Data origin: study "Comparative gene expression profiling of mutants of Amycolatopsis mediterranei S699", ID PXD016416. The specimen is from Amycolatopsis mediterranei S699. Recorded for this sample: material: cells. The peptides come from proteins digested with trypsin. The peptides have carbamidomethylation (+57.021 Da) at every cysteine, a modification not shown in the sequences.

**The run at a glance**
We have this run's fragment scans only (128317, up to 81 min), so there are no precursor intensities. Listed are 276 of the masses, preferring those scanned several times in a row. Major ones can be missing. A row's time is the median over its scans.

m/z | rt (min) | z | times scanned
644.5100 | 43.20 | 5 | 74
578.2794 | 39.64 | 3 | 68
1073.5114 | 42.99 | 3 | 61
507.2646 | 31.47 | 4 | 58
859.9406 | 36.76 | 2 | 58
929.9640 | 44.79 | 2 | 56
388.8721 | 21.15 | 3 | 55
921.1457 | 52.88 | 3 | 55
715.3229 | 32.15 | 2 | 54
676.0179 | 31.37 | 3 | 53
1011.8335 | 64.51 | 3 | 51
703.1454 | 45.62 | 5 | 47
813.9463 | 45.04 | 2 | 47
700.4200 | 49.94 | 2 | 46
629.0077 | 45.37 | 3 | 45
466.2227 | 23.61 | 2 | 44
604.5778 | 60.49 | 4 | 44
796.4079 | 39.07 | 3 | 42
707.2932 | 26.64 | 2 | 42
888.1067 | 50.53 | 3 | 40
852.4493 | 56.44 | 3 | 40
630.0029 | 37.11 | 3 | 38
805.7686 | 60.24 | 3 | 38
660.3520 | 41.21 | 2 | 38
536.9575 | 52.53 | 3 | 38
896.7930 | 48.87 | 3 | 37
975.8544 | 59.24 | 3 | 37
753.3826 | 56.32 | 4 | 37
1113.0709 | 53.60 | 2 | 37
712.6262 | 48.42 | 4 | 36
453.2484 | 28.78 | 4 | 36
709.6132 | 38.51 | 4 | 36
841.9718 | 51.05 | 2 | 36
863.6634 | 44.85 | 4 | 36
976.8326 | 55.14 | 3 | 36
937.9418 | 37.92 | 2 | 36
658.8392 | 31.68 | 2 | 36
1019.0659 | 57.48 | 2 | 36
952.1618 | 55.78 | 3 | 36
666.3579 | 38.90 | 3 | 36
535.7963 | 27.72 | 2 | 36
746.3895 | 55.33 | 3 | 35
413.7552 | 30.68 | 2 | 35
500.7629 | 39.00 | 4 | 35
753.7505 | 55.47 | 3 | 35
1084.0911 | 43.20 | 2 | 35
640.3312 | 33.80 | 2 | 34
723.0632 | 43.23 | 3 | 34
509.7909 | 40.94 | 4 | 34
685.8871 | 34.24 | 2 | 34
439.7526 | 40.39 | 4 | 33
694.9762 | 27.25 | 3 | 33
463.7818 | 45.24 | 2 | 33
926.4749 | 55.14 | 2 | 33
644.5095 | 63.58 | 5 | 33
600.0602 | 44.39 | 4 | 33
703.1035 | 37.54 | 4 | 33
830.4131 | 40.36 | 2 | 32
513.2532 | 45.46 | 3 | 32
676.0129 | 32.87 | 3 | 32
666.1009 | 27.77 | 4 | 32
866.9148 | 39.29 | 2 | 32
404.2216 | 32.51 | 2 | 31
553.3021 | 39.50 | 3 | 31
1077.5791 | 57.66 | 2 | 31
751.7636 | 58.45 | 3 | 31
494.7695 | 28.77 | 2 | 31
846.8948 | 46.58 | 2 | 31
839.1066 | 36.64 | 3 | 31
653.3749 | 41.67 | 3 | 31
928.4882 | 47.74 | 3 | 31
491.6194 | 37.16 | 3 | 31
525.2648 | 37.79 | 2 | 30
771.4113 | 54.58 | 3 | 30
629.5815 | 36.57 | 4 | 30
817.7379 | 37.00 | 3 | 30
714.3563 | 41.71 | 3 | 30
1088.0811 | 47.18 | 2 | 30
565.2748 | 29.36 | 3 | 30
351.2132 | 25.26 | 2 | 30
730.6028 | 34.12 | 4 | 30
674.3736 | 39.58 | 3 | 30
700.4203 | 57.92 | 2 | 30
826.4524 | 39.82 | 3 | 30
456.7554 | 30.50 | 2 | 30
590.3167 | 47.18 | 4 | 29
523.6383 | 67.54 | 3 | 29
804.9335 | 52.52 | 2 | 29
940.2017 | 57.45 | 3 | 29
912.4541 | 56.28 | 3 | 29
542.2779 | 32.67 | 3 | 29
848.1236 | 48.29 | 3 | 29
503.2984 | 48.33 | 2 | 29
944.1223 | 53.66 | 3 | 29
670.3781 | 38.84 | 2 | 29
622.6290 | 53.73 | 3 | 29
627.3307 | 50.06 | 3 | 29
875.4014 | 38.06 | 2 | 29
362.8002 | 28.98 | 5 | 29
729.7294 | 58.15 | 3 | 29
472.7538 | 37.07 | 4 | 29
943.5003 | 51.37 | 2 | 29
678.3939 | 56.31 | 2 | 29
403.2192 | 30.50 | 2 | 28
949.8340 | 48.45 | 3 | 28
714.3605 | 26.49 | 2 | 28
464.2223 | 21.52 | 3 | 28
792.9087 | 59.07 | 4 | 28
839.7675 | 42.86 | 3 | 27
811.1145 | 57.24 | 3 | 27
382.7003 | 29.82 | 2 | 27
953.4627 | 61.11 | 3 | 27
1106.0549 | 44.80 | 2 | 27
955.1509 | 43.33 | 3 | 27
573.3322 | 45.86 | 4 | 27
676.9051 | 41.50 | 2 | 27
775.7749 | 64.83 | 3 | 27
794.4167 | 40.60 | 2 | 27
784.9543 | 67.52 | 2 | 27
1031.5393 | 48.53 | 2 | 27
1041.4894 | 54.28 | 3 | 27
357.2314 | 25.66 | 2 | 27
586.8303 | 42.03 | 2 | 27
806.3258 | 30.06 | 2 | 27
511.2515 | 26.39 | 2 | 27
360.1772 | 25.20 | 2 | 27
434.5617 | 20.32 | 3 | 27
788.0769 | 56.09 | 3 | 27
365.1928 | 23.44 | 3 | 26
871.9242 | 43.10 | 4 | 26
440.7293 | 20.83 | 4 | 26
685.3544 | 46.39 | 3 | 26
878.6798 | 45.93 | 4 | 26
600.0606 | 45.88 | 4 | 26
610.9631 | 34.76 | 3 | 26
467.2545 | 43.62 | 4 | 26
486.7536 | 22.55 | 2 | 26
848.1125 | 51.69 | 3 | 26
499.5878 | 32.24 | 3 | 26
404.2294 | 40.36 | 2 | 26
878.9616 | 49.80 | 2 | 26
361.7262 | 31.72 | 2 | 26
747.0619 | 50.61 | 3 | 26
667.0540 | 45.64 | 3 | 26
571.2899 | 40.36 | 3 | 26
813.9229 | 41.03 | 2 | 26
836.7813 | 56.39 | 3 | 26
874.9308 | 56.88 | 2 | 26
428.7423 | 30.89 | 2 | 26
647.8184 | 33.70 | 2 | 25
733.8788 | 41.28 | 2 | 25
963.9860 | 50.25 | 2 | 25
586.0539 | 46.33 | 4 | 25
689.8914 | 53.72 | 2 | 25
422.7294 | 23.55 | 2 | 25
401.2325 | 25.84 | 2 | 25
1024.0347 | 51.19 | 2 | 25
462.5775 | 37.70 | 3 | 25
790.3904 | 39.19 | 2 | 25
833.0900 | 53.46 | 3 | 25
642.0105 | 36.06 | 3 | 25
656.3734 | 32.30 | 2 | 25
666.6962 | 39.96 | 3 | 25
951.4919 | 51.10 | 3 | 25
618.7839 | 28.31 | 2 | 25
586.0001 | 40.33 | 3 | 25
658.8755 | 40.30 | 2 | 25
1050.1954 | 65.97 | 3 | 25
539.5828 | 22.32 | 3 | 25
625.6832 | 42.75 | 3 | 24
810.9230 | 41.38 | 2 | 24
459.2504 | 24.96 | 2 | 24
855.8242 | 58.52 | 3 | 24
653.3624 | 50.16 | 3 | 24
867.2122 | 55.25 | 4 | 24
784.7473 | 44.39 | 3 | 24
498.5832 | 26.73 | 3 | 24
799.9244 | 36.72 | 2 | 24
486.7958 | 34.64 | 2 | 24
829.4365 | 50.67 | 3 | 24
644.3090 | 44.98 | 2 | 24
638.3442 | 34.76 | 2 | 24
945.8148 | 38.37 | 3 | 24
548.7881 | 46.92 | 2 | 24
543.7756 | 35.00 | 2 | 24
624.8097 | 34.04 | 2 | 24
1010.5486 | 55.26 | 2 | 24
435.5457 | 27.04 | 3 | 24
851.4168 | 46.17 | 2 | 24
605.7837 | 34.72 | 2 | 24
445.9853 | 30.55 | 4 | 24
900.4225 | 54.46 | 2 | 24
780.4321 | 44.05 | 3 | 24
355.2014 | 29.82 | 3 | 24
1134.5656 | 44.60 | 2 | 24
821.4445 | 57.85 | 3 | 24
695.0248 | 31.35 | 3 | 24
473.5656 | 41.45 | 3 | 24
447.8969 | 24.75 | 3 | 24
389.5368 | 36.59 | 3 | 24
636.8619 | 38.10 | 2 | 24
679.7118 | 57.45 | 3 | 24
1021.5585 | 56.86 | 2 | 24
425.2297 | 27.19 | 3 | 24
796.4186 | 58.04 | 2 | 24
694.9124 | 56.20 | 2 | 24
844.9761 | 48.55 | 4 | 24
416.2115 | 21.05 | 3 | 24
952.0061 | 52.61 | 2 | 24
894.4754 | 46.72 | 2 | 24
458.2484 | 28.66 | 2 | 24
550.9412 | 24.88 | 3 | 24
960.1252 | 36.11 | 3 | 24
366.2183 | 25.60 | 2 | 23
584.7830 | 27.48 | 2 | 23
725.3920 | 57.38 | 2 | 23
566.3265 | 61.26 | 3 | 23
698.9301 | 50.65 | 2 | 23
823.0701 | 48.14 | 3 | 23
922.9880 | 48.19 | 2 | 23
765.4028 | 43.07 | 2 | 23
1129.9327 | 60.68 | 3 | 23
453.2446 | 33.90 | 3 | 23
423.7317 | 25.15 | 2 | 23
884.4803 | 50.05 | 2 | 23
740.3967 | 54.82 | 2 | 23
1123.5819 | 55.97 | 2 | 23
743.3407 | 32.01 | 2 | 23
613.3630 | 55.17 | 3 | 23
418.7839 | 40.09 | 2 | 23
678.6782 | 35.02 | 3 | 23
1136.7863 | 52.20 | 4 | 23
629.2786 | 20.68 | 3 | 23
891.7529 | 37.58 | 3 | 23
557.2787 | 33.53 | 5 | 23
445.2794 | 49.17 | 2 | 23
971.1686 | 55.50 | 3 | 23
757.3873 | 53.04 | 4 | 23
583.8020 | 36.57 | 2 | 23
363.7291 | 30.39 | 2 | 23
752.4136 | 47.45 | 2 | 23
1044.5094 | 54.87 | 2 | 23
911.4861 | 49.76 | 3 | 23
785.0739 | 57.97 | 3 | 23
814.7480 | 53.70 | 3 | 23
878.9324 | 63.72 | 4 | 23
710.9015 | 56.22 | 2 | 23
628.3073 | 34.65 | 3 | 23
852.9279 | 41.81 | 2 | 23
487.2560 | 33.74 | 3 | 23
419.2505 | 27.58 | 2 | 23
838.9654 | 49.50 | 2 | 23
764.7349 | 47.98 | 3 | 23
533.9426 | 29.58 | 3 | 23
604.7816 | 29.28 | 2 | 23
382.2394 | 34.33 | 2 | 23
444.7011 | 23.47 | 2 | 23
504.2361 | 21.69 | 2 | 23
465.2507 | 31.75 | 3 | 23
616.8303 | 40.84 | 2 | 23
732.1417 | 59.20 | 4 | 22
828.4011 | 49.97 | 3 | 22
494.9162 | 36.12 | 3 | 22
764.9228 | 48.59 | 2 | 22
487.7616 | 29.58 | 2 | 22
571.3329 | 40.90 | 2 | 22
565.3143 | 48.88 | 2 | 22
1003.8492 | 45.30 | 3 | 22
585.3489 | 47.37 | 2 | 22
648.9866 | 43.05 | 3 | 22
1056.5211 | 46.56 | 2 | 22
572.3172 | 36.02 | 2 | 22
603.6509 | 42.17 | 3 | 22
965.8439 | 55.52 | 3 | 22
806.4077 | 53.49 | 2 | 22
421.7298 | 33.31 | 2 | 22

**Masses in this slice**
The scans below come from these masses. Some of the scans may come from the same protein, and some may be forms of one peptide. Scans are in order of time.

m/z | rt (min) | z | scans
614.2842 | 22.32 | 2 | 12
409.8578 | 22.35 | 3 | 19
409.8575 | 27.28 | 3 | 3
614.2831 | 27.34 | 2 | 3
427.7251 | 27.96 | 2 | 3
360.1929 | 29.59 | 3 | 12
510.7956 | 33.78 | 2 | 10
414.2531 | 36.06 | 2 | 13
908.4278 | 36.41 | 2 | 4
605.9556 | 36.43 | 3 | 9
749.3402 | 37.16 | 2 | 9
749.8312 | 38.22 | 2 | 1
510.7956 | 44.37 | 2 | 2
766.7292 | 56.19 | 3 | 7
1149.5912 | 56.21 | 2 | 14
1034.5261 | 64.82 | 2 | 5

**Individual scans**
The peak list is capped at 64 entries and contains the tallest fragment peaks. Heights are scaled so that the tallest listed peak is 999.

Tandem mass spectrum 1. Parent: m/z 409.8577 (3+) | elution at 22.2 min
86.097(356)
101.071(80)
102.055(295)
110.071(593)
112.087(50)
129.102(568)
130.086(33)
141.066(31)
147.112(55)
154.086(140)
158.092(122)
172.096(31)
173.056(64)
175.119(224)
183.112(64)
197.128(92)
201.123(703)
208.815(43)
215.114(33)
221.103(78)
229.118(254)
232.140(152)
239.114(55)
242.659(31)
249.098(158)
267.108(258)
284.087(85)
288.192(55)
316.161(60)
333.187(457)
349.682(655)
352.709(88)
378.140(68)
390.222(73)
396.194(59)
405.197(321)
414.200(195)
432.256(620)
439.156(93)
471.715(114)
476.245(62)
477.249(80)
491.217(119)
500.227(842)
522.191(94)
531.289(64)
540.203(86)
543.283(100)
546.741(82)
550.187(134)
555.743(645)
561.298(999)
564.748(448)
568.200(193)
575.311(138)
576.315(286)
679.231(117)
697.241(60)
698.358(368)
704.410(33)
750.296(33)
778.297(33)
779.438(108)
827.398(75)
Peptide matches:
1. VEGDEHEVTGR	0.99
Source protein: 2-isopropylmalate synthase (leuA, A0A9R0P722)
Fragment annotation: [(561.298, "y5+"), (500.227, "y9++"), (201.123, "a2+"), (349.682, "y6++"), (555.743, "y10-H2O++"), (432.256, "y4+"), (110.071, "immonium H"), (333.187, "y3+"), (564.748, "y10++"), (698.358, "y6+"), (405.197, "y7-H2O++"), (102.055, "immonium E"), (267.108, "internal-EH"), (229.118, "b2+"), (175.119, "y1+"), (414.200, "y7++"), (249.098, "internal-EH-H2O"), (232.140, "y2+"), (158.092, "y1-NH3+"), (491.217, "y9-H2O++"), (471.715, "y8++"), (543.283, "y5-H2O+"), (439.156, "internal-GDEH"), (827.398, "y7+"), (173.056, "internal-GD"), (316.161, "y3-NH3+"), (239.114, "internal-EH-CO"), (112.087, "immonium R-NH3"), (778.297, "b7-H2O+"), (215.114, "y2-NH3+")]

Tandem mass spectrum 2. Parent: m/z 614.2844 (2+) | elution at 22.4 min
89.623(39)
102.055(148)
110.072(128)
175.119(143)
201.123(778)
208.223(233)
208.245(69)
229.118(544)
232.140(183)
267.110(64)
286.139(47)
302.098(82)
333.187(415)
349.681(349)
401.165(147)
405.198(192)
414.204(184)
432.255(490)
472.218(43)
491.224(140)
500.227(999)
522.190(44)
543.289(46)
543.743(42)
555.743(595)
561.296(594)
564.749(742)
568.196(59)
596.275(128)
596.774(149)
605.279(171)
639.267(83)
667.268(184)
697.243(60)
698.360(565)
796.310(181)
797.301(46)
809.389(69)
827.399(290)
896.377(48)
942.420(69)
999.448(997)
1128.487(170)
Same neutral mass as scan 1, at another charge and at about the same time. Recurring here: that scan's y4+, y5+, y6+, y6++, y7+, y7++, y9++ and y10++.
Peptide matches:
1. VEGDEHEVTGR	0.99
Source protein: 2-isopropylmalate synthase (leuA, A0A9R0P722)
Fragment annotation: [(500.227, "y9++"), (999.448, "y9+"), (201.123, "a2+"), (564.749, "y10++"), (555.743, "y10-H2O++"), (561.296, "y5+"), (698.360, "y6+"), (229.118, "b2+"), (432.255, "y4+"), (333.187, "y3+"), (349.681, "y6++"), (827.399, "y7+"), (405.198, "y7-H2O++"), (414.204, "y7++"), (667.268, "b6+"), (232.140, "y2+"), (796.310, "b7+"), (605.279, "prec-H2O++"), (1128.487, "y10+"), (102.055, "immonium E"), (401.165, "b4+"), (175.119, "y1+"), (491.224, "y9-H2O++"), (110.072, "immonium H"), (302.098, "internal-EGD"), (942.420, "y8+"), (809.389, "y7-H2O+"), (267.110, "internal-EH"), (286.139, "b3+"), (543.289, "y5-H2O+")]

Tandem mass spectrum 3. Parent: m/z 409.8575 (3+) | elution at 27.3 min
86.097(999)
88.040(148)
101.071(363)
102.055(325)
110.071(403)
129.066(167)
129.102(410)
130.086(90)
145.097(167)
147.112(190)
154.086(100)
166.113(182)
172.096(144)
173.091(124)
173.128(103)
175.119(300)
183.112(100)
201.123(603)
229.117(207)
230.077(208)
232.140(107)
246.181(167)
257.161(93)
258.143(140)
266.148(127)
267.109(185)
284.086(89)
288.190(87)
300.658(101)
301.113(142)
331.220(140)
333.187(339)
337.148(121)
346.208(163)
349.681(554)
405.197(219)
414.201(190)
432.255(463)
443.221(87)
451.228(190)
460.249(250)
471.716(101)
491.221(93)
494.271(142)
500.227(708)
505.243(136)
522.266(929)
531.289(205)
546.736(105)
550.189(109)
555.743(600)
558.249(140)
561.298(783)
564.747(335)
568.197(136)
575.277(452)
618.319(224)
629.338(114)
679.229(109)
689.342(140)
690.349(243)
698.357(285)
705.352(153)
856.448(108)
Same precursor as scan 1, but 5 min later. The peaks in common include scan 1's y4+, y5+, y6+, y6++, y7++, y8++, y9++ and y10++.
Peptide matches:
1. VEGDEHEVTGR	0.99
Source protein: 2-isopropylmalate synthase (leuA, A0A9R0P722)
Fragment annotation: [(561.298, "y5+"), (500.227, "y9++"), (201.123, "a2+"), (555.743, "y10-H2O++"), (349.681, "y6++"), (432.255, "y4+"), (110.071, "immonium H"), (333.187, "y3+"), (564.747, "y10++"), (102.055, "immonium E"), (175.119, "y1+"), (698.357, "y6+"), (405.197, "y7-H2O++"), (229.117, "b2+"), (414.201, "y7++"), (267.109, "internal-EH"), (88.040, "immonium D"), (258.143, "a3+"), (232.140, "y2+"), (471.716, "y8++"), (491.221, "y9-H2O++")]

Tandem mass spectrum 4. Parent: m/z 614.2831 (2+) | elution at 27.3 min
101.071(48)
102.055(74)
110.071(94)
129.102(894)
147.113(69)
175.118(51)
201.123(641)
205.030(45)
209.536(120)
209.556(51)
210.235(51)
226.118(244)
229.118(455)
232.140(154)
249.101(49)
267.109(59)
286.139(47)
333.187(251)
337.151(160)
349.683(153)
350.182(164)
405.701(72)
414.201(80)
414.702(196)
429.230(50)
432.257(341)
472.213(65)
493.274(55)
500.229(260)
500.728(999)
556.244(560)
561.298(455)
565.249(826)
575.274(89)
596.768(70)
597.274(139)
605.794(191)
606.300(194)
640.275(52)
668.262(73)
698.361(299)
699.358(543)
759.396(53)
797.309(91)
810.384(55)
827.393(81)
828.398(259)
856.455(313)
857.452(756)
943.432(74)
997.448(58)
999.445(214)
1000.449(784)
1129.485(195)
Same neutral mass as scan 1, in a different charge state, but 5 min later. Recurring here: that scan's y3+, y4+, y5+, y6+, y6++, y7+, y7++ and y9++.
Peptide matches:
1. VEGDEHEVTGR	0.99
Source protein: 2-isopropylmalate synthase (leuA, A0A9R0P722)
Fragment annotation: [(201.123, "a2+"), (229.118, "b2+"), (561.298, "y5+"), (432.257, "y4+"), (698.361, "y6+"), (500.229, "y9++"), (333.187, "y3+"), (999.445, "y9+"), (232.140, "y2+"), (349.683, "y6++"), (110.071, "immonium H"), (827.393, "y7+"), (414.201, "y7++"), (102.055, "immonium E"), (175.118, "y1+"), (286.139, "b3+")]

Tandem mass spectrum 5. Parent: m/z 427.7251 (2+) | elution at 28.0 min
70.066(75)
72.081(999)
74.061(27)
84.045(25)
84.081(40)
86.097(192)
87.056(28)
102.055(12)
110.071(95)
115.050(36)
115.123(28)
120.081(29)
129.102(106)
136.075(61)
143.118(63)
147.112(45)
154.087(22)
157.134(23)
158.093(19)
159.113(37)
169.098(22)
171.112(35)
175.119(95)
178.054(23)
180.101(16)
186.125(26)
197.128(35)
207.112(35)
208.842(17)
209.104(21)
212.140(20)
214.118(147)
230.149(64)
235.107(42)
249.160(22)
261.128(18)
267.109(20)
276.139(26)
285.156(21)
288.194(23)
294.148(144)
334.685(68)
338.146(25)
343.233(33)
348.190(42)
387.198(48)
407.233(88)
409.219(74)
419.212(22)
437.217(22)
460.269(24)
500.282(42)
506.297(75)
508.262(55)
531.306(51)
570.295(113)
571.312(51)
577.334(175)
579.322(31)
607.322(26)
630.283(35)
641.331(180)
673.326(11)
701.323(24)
Peptide matches:
1. GGVAYIM(ox)K	0.99
Source protein: 2-isopropylmalate synthase (leuA, A0A9R0P722)
Fragment annotation: [(72.081, "immonium V"), (86.097, "immonium L/I"), (641.331, "y5+"), (577.334, "y5-CH4SO+"), (214.118, "b3+"), (294.148, "y2+"), (570.295, "y4+"), (129.102, "y1-H2O+"), (407.233, "y3+"), (506.297, "y4-CH4SO+"), (230.149, "y2-CH4SO+"), (143.118, "internal-VA-CO"), (136.075, "immonium Y"), (147.112, "y1+"), (348.190, "internal-AYI"), (235.107, "internal-AY"), (84.081, "immonium K-NH3"), (115.050, "b2+"), (171.112, "internal-VA"), (207.112, "internal-AY-CO"), (343.233, "y3-CH4SO+"), (87.056, "a2+"), (186.125, "a3+"), (276.139, "y2-H2O+"), (419.212, "prec-NH3++"), (285.156, "b4+"), (261.128, "internal-IM(ox)")]

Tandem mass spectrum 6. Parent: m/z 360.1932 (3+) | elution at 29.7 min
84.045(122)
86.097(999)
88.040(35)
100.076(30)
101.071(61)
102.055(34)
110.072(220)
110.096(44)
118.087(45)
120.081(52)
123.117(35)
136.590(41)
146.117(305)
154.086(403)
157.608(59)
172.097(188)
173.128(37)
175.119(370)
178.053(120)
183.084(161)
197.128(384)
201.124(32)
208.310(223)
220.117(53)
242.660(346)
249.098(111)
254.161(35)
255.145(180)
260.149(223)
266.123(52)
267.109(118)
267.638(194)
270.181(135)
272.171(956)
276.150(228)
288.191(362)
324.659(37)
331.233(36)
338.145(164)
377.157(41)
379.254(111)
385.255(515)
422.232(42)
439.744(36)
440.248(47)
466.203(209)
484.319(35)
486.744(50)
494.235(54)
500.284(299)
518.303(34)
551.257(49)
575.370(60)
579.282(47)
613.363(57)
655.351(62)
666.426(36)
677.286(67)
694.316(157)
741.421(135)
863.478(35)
Peptide matches:
1. AEHQLDLPR	0.99
Source protein: 2-isopropylmalate synthase (leuA, A0A9R0P722)
Fragment annotation: [(86.097, "immonium L/I"), (272.171, "y2+"), (385.255, "y3+"), (175.119, "y1+"), (500.284, "y4+"), (110.072, "immonium H"), (466.203, "b4+"), (255.145, "y2-NH3+"), (338.145, "b3+"), (694.316, "b6+"), (741.421, "y6+"), (84.045, "immonium E-H2O"), (267.109, "internal-EH"), (249.098, "internal-EH-H2O"), (677.286, "b6-NH3+"), (101.071, "immonium Q"), (613.363, "y5+"), (494.235, "internal-HQLD"), (266.123, "internal-HQ"), (579.282, "b5+"), (136.590, "y2++"), (439.744, "y7++"), (88.040, "immonium D"), (254.161, "y2-H2O+"), (102.055, "immonium E")]

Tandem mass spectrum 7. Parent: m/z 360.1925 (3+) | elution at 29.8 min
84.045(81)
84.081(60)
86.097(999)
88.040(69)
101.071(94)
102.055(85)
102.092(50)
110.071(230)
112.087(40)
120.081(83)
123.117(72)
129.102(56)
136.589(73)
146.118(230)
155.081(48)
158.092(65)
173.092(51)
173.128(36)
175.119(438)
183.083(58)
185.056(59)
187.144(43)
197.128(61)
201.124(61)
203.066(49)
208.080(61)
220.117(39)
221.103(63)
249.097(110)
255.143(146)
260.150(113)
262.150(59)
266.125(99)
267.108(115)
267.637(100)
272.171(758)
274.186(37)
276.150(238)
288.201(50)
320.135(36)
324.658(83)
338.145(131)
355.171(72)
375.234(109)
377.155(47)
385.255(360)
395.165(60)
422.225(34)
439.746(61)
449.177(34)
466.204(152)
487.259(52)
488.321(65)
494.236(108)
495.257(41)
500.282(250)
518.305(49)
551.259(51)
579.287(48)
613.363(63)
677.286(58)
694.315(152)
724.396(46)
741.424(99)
The same precursor as scan 6 and at about the same time. The peaks in common include that scan's y1+, y2+, y2++, y3+, y4+, y5+, y6+ and y7++.
Peptide matches:
1. AEHQLDLPR	0.99
Source protein: 2-isopropylmalate synthase (leuA, A0A9R0P722)
Fragment annotation: [(86.097, "immonium L/I"), (272.171, "y2+"), (175.119, "y1+"), (385.255, "y3+"), (500.282, "y4+"), (110.071, "immonium H"), (694.315, "b6+"), (466.204, "b4+"), (255.143, "y2-NH3+"), (338.145, "b3+"), (267.108, "internal-EH"), (249.097, "internal-EH-H2O"), (494.236, "internal-HQLD"), (741.424, "y6+"), (266.125, "internal-HQ"), (101.071, "immonium Q"), (102.055, "immonium E"), (84.045, "immonium E-H2O"), (136.589, "y2++"), (88.040, "immonium D"), (158.092, "y1-NH3+"), (613.363, "y5+"), (439.746, "y7++"), (395.165, "internal-EHQ"), (677.286, "b6-NH3+"), (173.092, "a2+"), (579.287, "b5+"), (377.155, "internal-EHQ-H2O"), (724.396, "y6-NH3+"), (495.257, "y8-H2O++"), (112.087, "immonium R-NH3"), (320.135, "b3-H2O+"), (449.177, "b4-NH3+")]

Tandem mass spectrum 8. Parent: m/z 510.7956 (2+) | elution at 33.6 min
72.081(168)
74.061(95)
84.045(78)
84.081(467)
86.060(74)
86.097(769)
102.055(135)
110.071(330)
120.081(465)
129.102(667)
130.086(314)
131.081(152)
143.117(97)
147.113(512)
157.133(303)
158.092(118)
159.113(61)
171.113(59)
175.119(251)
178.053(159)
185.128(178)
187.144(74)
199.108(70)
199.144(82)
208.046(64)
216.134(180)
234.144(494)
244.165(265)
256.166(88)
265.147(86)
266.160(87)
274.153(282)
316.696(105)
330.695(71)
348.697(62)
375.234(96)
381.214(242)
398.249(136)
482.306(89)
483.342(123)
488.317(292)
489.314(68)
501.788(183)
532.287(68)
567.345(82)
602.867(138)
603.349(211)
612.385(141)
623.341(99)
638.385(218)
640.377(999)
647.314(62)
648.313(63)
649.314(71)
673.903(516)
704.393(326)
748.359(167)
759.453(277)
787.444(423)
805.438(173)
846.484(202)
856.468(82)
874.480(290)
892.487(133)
Peptide matches:
1. RLQIEFSK	0.98
Source protein: 2-isopropylmalate synthase (leuA, A0A9R0P722)
Fragment annotation: [(640.377, "b5+"), (86.097, "immonium L/I"), (129.102, "y1-H2O+"), (147.113, "y1+"), (234.144, "y2+"), (84.081, "immonium K-NH3"), (120.081, "immonium F"), (787.444, "b6+"), (130.086, "y1-NH3+"), (874.480, "b7+"), (759.453, "a6+"), (381.214, "y3+"), (846.484, "y7-H2O+"), (501.788, "prec-H2O++"), (216.134, "y2-H2O+"), (612.385, "a5+"), (398.249, "b3+"), (102.055, "immonium E"), (623.341, "y5+"), (256.166, "b4++"), (856.468, "b7-H2O+"), (84.045, "immonium E-H2O")]
Likely also present: HKPTM(ox)LTTDLSLR [z=3] - y1+ 175.119, b2+ 266.160, y3+ 375.234, y4+ 488.317, y5+ 603.349, y6+ 704.393, y7+ 805.438

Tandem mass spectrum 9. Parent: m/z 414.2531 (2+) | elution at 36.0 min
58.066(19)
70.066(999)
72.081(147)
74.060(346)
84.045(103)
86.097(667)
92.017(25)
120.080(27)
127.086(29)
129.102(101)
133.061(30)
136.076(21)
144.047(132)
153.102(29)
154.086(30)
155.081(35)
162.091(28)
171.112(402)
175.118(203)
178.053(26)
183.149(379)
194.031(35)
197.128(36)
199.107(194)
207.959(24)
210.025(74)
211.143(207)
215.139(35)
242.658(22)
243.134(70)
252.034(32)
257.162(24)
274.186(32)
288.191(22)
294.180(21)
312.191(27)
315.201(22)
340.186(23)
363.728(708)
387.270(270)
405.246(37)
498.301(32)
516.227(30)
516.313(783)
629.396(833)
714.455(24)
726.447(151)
Peptide matches:
1. TPLELVR	0.99
Source protein: 2-isopropylmalate synthase (leuA, A0A9R0P722)
Fragment annotation: [(70.066, "immonium P"), (629.396, "y5+"), (516.313, "y4+"), (363.728, "y6++"), (86.097, "immonium L/I"), (171.112, "a2+"), (183.149, "internal-PL-CO"), (74.060, "a1+"), (387.270, "y3+"), (211.143, "internal-PL"), (175.118, "y1+"), (199.107, "b2+"), (726.447, "y6+"), (72.081, "immonium V"), (84.045, "immonium E-H2O"), (243.134, "internal-LE"), (405.246, "prec-H2O++"), (215.139, "internal-LE-CO"), (274.186, "y2+"), (498.301, "y4-H2O+"), (312.191, "b3+"), (257.162, "y2-NH3+"), (340.186, "internal-PLE"), (315.201, "y5++"), (294.180, "b3-H2O+")]

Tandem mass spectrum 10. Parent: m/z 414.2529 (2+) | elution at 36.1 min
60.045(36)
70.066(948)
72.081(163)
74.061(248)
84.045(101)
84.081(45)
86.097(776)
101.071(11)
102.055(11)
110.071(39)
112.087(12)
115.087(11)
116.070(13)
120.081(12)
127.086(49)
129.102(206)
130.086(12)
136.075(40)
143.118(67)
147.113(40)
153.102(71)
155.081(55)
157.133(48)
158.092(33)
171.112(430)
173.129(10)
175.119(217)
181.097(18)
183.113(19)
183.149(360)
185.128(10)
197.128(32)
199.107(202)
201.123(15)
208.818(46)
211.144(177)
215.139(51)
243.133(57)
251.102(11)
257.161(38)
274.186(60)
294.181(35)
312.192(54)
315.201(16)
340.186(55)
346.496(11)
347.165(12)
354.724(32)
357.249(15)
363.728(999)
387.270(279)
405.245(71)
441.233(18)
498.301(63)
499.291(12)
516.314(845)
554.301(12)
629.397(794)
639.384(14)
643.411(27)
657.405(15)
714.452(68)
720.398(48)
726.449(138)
The same precursor as scan 9 and at about the same time. Shared peaks include that scan's y1+, y2+, y3+, y4+, y5+, y5++, y6+ and y6++.
Peptide matches:
1. TPLELVR	0.99
Source protein: 2-isopropylmalate synthase (leuA, A0A9R0P722)
Fragment annotation: [(363.728, "y6++"), (70.066, "immonium P"), (516.314, "y4+"), (629.397, "y5+"), (86.097, "immonium L/I"), (171.112, "a2+"), (183.149, "internal-PL-CO"), (387.270, "y3+"), (74.061, "a1+"), (175.119, "y1+"), (199.107, "b2+"), (211.144, "internal-PL"), (72.081, "immonium V"), (726.449, "y6+"), (84.045, "immonium E-H2O"), (405.245, "prec-H2O++"), (498.301, "y4-H2O+"), (274.186, "y2+"), (243.133, "internal-LE"), (340.186, "internal-PLE"), (312.192, "b3+"), (215.139, "internal-LE-CO"), (257.161, "y2-NH3+"), (294.181, "b3-H2O+"), (158.092, "y1-NH3+"), (354.724, "y6-H2O++"), (181.097, "b2-H2O+"), (441.233, "b4+"), (315.201, "y5++"), (499.291, "y4-NH3+"), (112.087, "immonium R-NH3"), (102.055, "immonium E")]

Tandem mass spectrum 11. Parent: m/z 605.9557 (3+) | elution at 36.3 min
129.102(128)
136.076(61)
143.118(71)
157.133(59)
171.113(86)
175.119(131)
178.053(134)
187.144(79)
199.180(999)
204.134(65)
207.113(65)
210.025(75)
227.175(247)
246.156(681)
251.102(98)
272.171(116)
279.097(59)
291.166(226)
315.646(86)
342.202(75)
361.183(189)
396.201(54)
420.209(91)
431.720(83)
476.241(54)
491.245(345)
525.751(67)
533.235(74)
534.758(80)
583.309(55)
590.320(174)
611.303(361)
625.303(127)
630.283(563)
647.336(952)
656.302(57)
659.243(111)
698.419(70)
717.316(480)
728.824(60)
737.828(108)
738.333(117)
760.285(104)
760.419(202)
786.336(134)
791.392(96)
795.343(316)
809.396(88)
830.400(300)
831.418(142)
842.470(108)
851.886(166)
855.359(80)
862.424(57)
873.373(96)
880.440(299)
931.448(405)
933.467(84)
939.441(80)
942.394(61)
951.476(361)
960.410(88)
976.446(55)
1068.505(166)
Peptide matches:
1. LLDYNEHTLSPGDDAR	0.99
Source protein: 2-isopropylmalate synthase (leuA, A0A9R0P722)
Fragment annotation: [(199.180, "a2+"), (246.156, "y2+"), (630.283, "y6+"), (717.316, "y7+"), (931.448, "y9+"), (795.343, "y14++"), (830.400, "y8+"), (227.175, "b2+"), (361.183, "y3+"), (1068.505, "y10+"), (851.886, "y15++"), (786.336, "y14-H2O++"), (175.119, "y1+"), (738.333, "y13++ 13C"), (737.828, "y13++"), (251.102, "internal-DY-CO"), (315.646, "y6++"), (534.758, "y10++"), (342.202, "b3+"), (533.235, "y5+"), (525.751, "y10-H2O++"), (136.076, "immonium Y"), (728.824, "y13-H2O++"), (279.097, "internal-DY"), (656.302, "y12++")]

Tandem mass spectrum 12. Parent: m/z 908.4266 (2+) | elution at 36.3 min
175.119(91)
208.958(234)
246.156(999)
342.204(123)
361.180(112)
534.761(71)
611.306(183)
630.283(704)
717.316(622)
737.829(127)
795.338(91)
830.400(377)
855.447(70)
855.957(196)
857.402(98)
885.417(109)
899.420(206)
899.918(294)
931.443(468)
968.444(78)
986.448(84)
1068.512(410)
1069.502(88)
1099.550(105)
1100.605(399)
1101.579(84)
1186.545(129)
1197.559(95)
The same neutral mass as scan 11, in a different charge state and at about the same time. Shared peaks include that scan's y6+, y7+, y8+, y9+, y10+, y10++, y13++ and y14++.
Peptide matches:
1. LLDYNEHTLSPGDDAR	0.99
Source protein: 2-isopropylmalate synthase (leuA, A0A9R0P722)
Fragment annotation: [(246.156, "y2+"), (630.283, "y6+"), (717.316, "y7+"), (931.443, "y9+"), (1068.512, "y10+"), (830.400, "y8+"), (899.918, "prec-NH3++"), (899.420, "prec-H2O++"), (737.829, "y13++"), (342.204, "b3+"), (361.180, "y3+"), (885.417, "b7+"), (1099.550, "b9+"), (1197.559, "y11+"), (175.119, "y1+"), (795.338, "y14++"), (986.448, "b8+"), (968.444, "b8-H2O+"), (534.761, "y10++")]

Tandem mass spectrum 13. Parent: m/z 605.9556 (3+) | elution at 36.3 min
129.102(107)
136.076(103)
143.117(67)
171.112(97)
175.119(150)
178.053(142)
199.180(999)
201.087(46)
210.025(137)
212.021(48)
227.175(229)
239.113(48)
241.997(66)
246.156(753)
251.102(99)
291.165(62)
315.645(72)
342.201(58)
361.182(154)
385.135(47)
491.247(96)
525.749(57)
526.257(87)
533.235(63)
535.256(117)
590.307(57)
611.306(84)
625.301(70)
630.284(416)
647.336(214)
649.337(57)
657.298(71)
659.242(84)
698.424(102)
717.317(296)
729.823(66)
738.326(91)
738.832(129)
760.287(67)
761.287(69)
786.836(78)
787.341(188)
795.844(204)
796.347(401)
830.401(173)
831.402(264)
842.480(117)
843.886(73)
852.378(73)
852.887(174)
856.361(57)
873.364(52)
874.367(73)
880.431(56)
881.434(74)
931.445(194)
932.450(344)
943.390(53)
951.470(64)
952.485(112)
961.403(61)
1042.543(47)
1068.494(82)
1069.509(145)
The same precursor as scan 11 and at about the same time. Recurring here: that scan's y3+, y5+, y6+, y6++, y7+, y8+, y9+ and y10+.
Peptide matches:
1. LLDYNEHTLSPGDDAR	0.99
Source protein: 2-isopropylmalate synthase (leuA, A0A9R0P722)
Fragment annotation: [(199.180, "a2+"), (246.156, "y2+"), (630.284, "y6+"), (717.317, "y7+"), (227.175, "b2+"), (931.445, "y9+"), (830.401, "y8+"), (361.182, "y3+"), (175.119, "y1+"), (136.076, "immonium Y"), (1068.494, "y10+"), (786.836, "y14-NH3++"), (315.645, "y6++"), (533.235, "y5+"), (342.201, "b3+"), (525.749, "y10-H2O++"), (239.113, "internal-HT"), (385.135, "internal-PGDD")]

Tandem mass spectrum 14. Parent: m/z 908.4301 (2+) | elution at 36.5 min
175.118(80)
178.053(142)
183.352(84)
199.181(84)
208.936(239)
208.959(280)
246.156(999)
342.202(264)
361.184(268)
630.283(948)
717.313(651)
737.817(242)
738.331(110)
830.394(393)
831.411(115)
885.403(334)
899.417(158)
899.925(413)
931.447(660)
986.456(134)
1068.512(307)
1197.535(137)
Same neutral mass as scan 11, at another charge and at about the same time. Shared peaks include scan 11's y1+, y2+, y3+, y6+, y7+, y8+, y9+ and y10+.
Peptide matches:
1. LLDYNEHTLSPGDDAR	0.99
Source protein: 2-isopropylmalate synthase (leuA, A0A9R0P722)
Fragment annotation: [(246.156, "y2+"), (630.283, "y6+"), (931.447, "y9+"), (717.313, "y7+"), (899.925, "prec-NH3++"), (830.394, "y8+"), (885.403, "b7+"), (1068.512, "y10+"), (361.184, "y3+"), (342.202, "b3+"), (899.417, "prec-H2O++"), (1197.535, "y11+"), (986.456, "b8+"), (199.181, "a2+"), (175.118, "y1+")]

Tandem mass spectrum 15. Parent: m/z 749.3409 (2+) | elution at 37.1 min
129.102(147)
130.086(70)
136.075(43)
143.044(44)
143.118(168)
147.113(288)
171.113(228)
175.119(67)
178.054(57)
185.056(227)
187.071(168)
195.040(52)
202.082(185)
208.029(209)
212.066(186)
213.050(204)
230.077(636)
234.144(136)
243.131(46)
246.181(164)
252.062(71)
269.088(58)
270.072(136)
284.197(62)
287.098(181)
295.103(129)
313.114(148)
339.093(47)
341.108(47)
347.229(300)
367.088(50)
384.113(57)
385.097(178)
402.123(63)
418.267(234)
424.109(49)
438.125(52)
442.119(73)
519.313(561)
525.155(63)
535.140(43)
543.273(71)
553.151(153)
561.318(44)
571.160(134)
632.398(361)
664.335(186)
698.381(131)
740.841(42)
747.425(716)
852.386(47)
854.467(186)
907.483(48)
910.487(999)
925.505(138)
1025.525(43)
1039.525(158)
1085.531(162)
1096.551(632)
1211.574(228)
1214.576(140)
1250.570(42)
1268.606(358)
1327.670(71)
Peptide matches:
1. DNGDGEYDITATVK	0.99
Source protein: 2-isopropylmalate synthase (leuA, A0A9R0P722)
Fragment annotation: [(910.487, "y8+"), (747.425, "y7+"), (230.077, "b2+"), (1096.551, "y10+"), (519.313, "y5+"), (632.398, "y6+"), (1268.606, "y12+"), (347.229, "y3+"), (147.113, "y1+"), (418.267, "y4+"), (1211.574, "y11+"), (213.050, "b2-NH3+"), (212.066, "b2-H2O+"), (202.082, "a2+"), (287.098, "b3+"), (385.097, "b4-NH3+"), (187.071, "internal-GE"), (246.181, "y2+"), (1039.525, "y9+"), (129.102, "y1-H2O+"), (270.072, "b3-NH3+"), (571.160, "b6-NH3+"), (442.119, "b5-NH3+"), (130.086, "y1-NH3+"), (402.123, "b4+"), (269.088, "b3-H2O+"), (384.113, "b4-H2O+"), (136.075, "immonium Y")]

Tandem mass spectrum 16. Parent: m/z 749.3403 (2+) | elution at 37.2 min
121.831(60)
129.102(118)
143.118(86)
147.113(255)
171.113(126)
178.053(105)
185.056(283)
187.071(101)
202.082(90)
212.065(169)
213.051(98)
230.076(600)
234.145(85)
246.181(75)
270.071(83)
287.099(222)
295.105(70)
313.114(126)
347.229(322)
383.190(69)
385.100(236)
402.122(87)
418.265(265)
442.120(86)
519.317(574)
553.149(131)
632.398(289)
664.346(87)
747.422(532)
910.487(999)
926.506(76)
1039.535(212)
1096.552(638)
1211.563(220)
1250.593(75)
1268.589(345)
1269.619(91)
Same precursor as scan 15 and at about the same time. Recurring here: scan 15's y5+, y6+, y7+, y8+, y9+, y10+, y11+ and y12+.
Peptide matches:
1. DNGDGEYDITATVK	0.99
Source protein: 2-isopropylmalate synthase (leuA, A0A9R0P722)
Fragment annotation: [(910.487, "y8+"), (1096.552, "y10+"), (230.076, "b2+"), (519.317, "y5+"), (747.422, "y7+"), (1268.589, "y12+"), (347.229, "y3+"), (632.398, "y6+"), (418.265, "y4+"), (147.113, "y1+"), (385.100, "b4-NH3+"), (287.099, "b3+"), (1211.563, "y11+"), (1039.535, "y9+"), (212.065, "b2-H2O+"), (129.102, "y1-H2O+"), (187.071, "internal-GE"), (213.051, "b2-NH3+"), (202.082, "a2+"), (402.122, "b4+"), (442.120, "b5-NH3+"), (270.071, "b3-NH3+"), (246.181, "y2+"), (1250.593, "y12-H2O+")]

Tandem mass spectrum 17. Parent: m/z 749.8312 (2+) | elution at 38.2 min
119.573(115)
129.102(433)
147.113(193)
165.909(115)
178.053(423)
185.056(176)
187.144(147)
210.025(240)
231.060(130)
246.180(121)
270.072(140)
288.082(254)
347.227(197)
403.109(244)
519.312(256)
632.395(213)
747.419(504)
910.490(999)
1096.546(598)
Compared with scan 15, the neutral mass is about 0.98 Da heavier. Recurring here: that scan's y1+, y2+, y3+, y5+, y6+, y7+, y8+ and y10+. Moved by the same mass: that scan's b2+ to 231.060, b3+ to 288.082, b4+ to 403.109.
Peptide matches:
1. DN(deam)GDGEYDITATVK	0.98
Source protein: 2-isopropylmalate synthase (leuA, A0A9R0P722)
Fragment annotation: [(910.490, "y8+"), (1096.546, "y10+"), (747.419, "y7+"), (129.102, "y1-H2O+"), (519.312, "y5+"), (288.082, "b3+"), (403.109, "b4+"), (632.395, "y6+"), (347.227, "y3+"), (147.113, "y1+"), (270.072, "b3-H2O+"), (231.060, "b2+"), (246.180, "y2+")]

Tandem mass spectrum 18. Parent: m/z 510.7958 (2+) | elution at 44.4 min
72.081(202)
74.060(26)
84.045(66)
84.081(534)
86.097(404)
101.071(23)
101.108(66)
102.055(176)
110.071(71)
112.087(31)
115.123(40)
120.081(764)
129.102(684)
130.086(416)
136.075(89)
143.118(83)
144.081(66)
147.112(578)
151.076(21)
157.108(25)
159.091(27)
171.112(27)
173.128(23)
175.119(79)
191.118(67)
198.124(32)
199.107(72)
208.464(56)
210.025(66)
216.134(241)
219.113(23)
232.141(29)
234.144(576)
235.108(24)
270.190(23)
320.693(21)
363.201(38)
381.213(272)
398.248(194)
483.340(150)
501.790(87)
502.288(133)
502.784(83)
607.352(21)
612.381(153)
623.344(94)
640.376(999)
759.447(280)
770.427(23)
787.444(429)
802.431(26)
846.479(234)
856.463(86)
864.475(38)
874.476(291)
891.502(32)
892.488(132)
The same precursor as scan 8, but 11 min later. Shared peaks include scan 8's b3+, b5+, b6+, b7+, y1+, y2+, y3+ and y5+.
Peptide matches:
1. RLQIEFSK	0.99
Source protein: 2-isopropylmalate synthase (leuA, A0A9R0P722)
Fragment annotation: [(640.376, "b5+"), (120.081, "immonium F"), (129.102, "y1-H2O+"), (147.112, "y1+"), (234.144, "y2+"), (84.081, "immonium K-NH3"), (787.444, "b6+"), (130.086, "y1-NH3+"), (86.097, "immonium L/I"), (874.476, "b7+"), (759.447, "a6+"), (381.213, "y3+"), (216.134, "y2-H2O+"), (846.479, "y7-H2O+"), (398.248, "b3+"), (102.055, "immonium E"), (612.381, "a5+"), (502.288, "prec-NH3++"), (623.344, "y5+"), (501.790, "prec-H2O++"), (856.463, "b7-H2O+"), (101.108, "immonium K"), (84.045, "immonium E-H2O"), (363.201, "y3-H2O+"), (864.475, "y7+"), (112.087, "immonium R-NH3"), (235.108, "internal-FS"), (270.190, "b2+"), (101.071, "immonium Q"), (770.427, "b6-NH3+"), (320.693, "b5++")]

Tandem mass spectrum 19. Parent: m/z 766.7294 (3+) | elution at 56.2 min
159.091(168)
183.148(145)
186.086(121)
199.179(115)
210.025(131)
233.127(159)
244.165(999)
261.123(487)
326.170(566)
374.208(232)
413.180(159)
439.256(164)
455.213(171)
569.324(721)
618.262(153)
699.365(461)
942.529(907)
Peptide matches:
1. AGVPIDEYPWEVPYLPIDPK	0.60
Source protein: 2-isopropylmalate synthase (leuA, A0A9R0P722), if the peptide is right
Fragment annotation: [(244.165, "y2+"), (942.529, "y8+"), (569.324, "y5+"), (326.170, "internal-PID"), (261.123, "internal-YP"), (374.208, "internal-PYL"), (455.213, "internal-PIDE"), (159.091, "immonium W"), (439.256, "internal-LPID"), (233.127, "internal-YP-CO"), (413.180, "internal-PWE")]

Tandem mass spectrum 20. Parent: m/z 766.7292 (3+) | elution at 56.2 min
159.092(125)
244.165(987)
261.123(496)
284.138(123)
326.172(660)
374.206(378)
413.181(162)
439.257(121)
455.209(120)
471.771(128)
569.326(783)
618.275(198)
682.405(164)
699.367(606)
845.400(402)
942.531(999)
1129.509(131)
Peptide matches:
1. AGVPIDEYPWEVPYLPIDPK	0.90
Source protein: 2-isopropylmalate synthase (leuA, A0A9R0P722)
Fragment annotation: [(942.531, "y8+"), (244.165, "y2+"), (569.326, "y5+"), (326.172, "internal-PID"), (699.367, "internal-PYLPID"), (261.123, "internal-YP"), (845.400, "b8+"), (374.206, "internal-PYL"), (618.275, "internal-PIDEY"), (682.405, "y6+"), (413.181, "internal-PWE"), (471.771, "y8++"), (159.092, "immonium W"), (284.138, "internal-PW"), (455.209, "internal-PIDE")]

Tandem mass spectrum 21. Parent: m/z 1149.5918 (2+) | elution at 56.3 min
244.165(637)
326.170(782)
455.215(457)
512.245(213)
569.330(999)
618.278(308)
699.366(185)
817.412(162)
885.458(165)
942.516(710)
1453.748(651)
The same neutral mass as scan 20, at another charge and at about the same time. Shared peaks include that scan's y2+, y5+ and y8+.
Peptide matches:
1. AGVPIDEYPWEVPYLPIDPK	0.60
Source protein: 2-isopropylmalate synthase (leuA, A0A9R0P722), if the peptide is right
Fragment annotation: [(569.330, "y5+"), (326.170, "internal-PID"), (942.516, "y8+"), (1453.748, "y12+"), (244.165, "y2+"), (455.215, "internal-PIDE"), (618.278, "internal-PIDEY")]

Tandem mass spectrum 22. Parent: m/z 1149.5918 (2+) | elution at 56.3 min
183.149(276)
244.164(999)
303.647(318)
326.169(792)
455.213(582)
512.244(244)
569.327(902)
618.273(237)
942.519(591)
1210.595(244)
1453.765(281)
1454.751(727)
The same neutral mass as scan 20, at another charge and at about the same time. Recurring here: scan 20's y2+, y5+ and y8+.
Peptide matches:
1. AGVPIDEYPWEVPYLPIDPK	0.60
Source protein: 2-isopropylmalate synthase (leuA, A0A9R0P722), if the peptide is right
Fragment annotation: [(244.164, "y2+"), (569.327, "y5+"), (326.169, "internal-PID"), (942.519, "y8+"), (455.213, "internal-PIDE"), (1453.765, "y12+"), (618.273, "internal-PIDEY")]

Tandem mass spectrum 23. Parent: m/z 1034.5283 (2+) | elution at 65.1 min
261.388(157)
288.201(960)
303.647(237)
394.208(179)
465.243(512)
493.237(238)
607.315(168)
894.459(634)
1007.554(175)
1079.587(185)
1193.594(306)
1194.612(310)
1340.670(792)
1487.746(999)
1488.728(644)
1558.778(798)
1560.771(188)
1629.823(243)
Peptide matches:
1. GNGPIAAFFDALSTVGFDLR	0.90
Source protein: 2-isopropylmalate synthase (leuA, A0A9R0P722)
Fragment annotation: [(1487.746, "y13+"), (288.201, "y2+"), (1558.778, "y14+"), (1340.670, "y12+"), (894.459, "y8+"), (1193.594, "y11+"), (1629.823, "y15+"), (493.237, "b6-NH3+"), (1007.554, "y9+"), (607.315, "y5+")]

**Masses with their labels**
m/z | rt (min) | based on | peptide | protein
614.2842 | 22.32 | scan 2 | VEGDEHEVTGR | leuA
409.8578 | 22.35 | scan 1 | VEGDEHEVTGR | leuA
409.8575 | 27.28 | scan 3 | VEGDEHEVTGR | leuA
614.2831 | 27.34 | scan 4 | VEGDEHEVTGR | leuA
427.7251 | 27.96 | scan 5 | GGVAYIM(ox)K | leuA
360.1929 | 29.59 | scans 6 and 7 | AEHQLDLPR | leuA
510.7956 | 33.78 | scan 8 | RLQIEFSK | leuA
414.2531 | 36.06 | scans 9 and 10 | TPLELVR | leuA
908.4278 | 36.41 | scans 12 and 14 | LLDYNEHTLSPGDDAR | leuA
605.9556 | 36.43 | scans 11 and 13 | LLDYNEHTLSPGDDAR | leuA
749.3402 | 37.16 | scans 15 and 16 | DNGDGEYDITATVK | leuA
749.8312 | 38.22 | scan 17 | DN(deam)GDGEYDITATVK | leuA
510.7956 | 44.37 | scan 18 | RLQIEFSK | leuA
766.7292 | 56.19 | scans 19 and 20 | AGVPIDEYPWEVPYLPIDPK | leuA
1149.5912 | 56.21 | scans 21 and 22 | AGVPIDEYPWEVPYLPIDPK (uncertain) | leuA, if the peptide is right
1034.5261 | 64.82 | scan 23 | GNGPIAAFFDALSTVGFDLR | leuA

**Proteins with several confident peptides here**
- Scans 1, 2, 3, 4, 5, 6, 7, 8, 9, 10, 11, 12, 13, 14, 15, 16, 17, 18, 20 and 23: 9 peptides of 2-isopropylmalate synthase (leuA, A0A9R0P722). These scans cover residues 357-376, 395-419, 450-456 and 461-521 of its 561 residues. Scans 19, 21 and 22 may belong here too.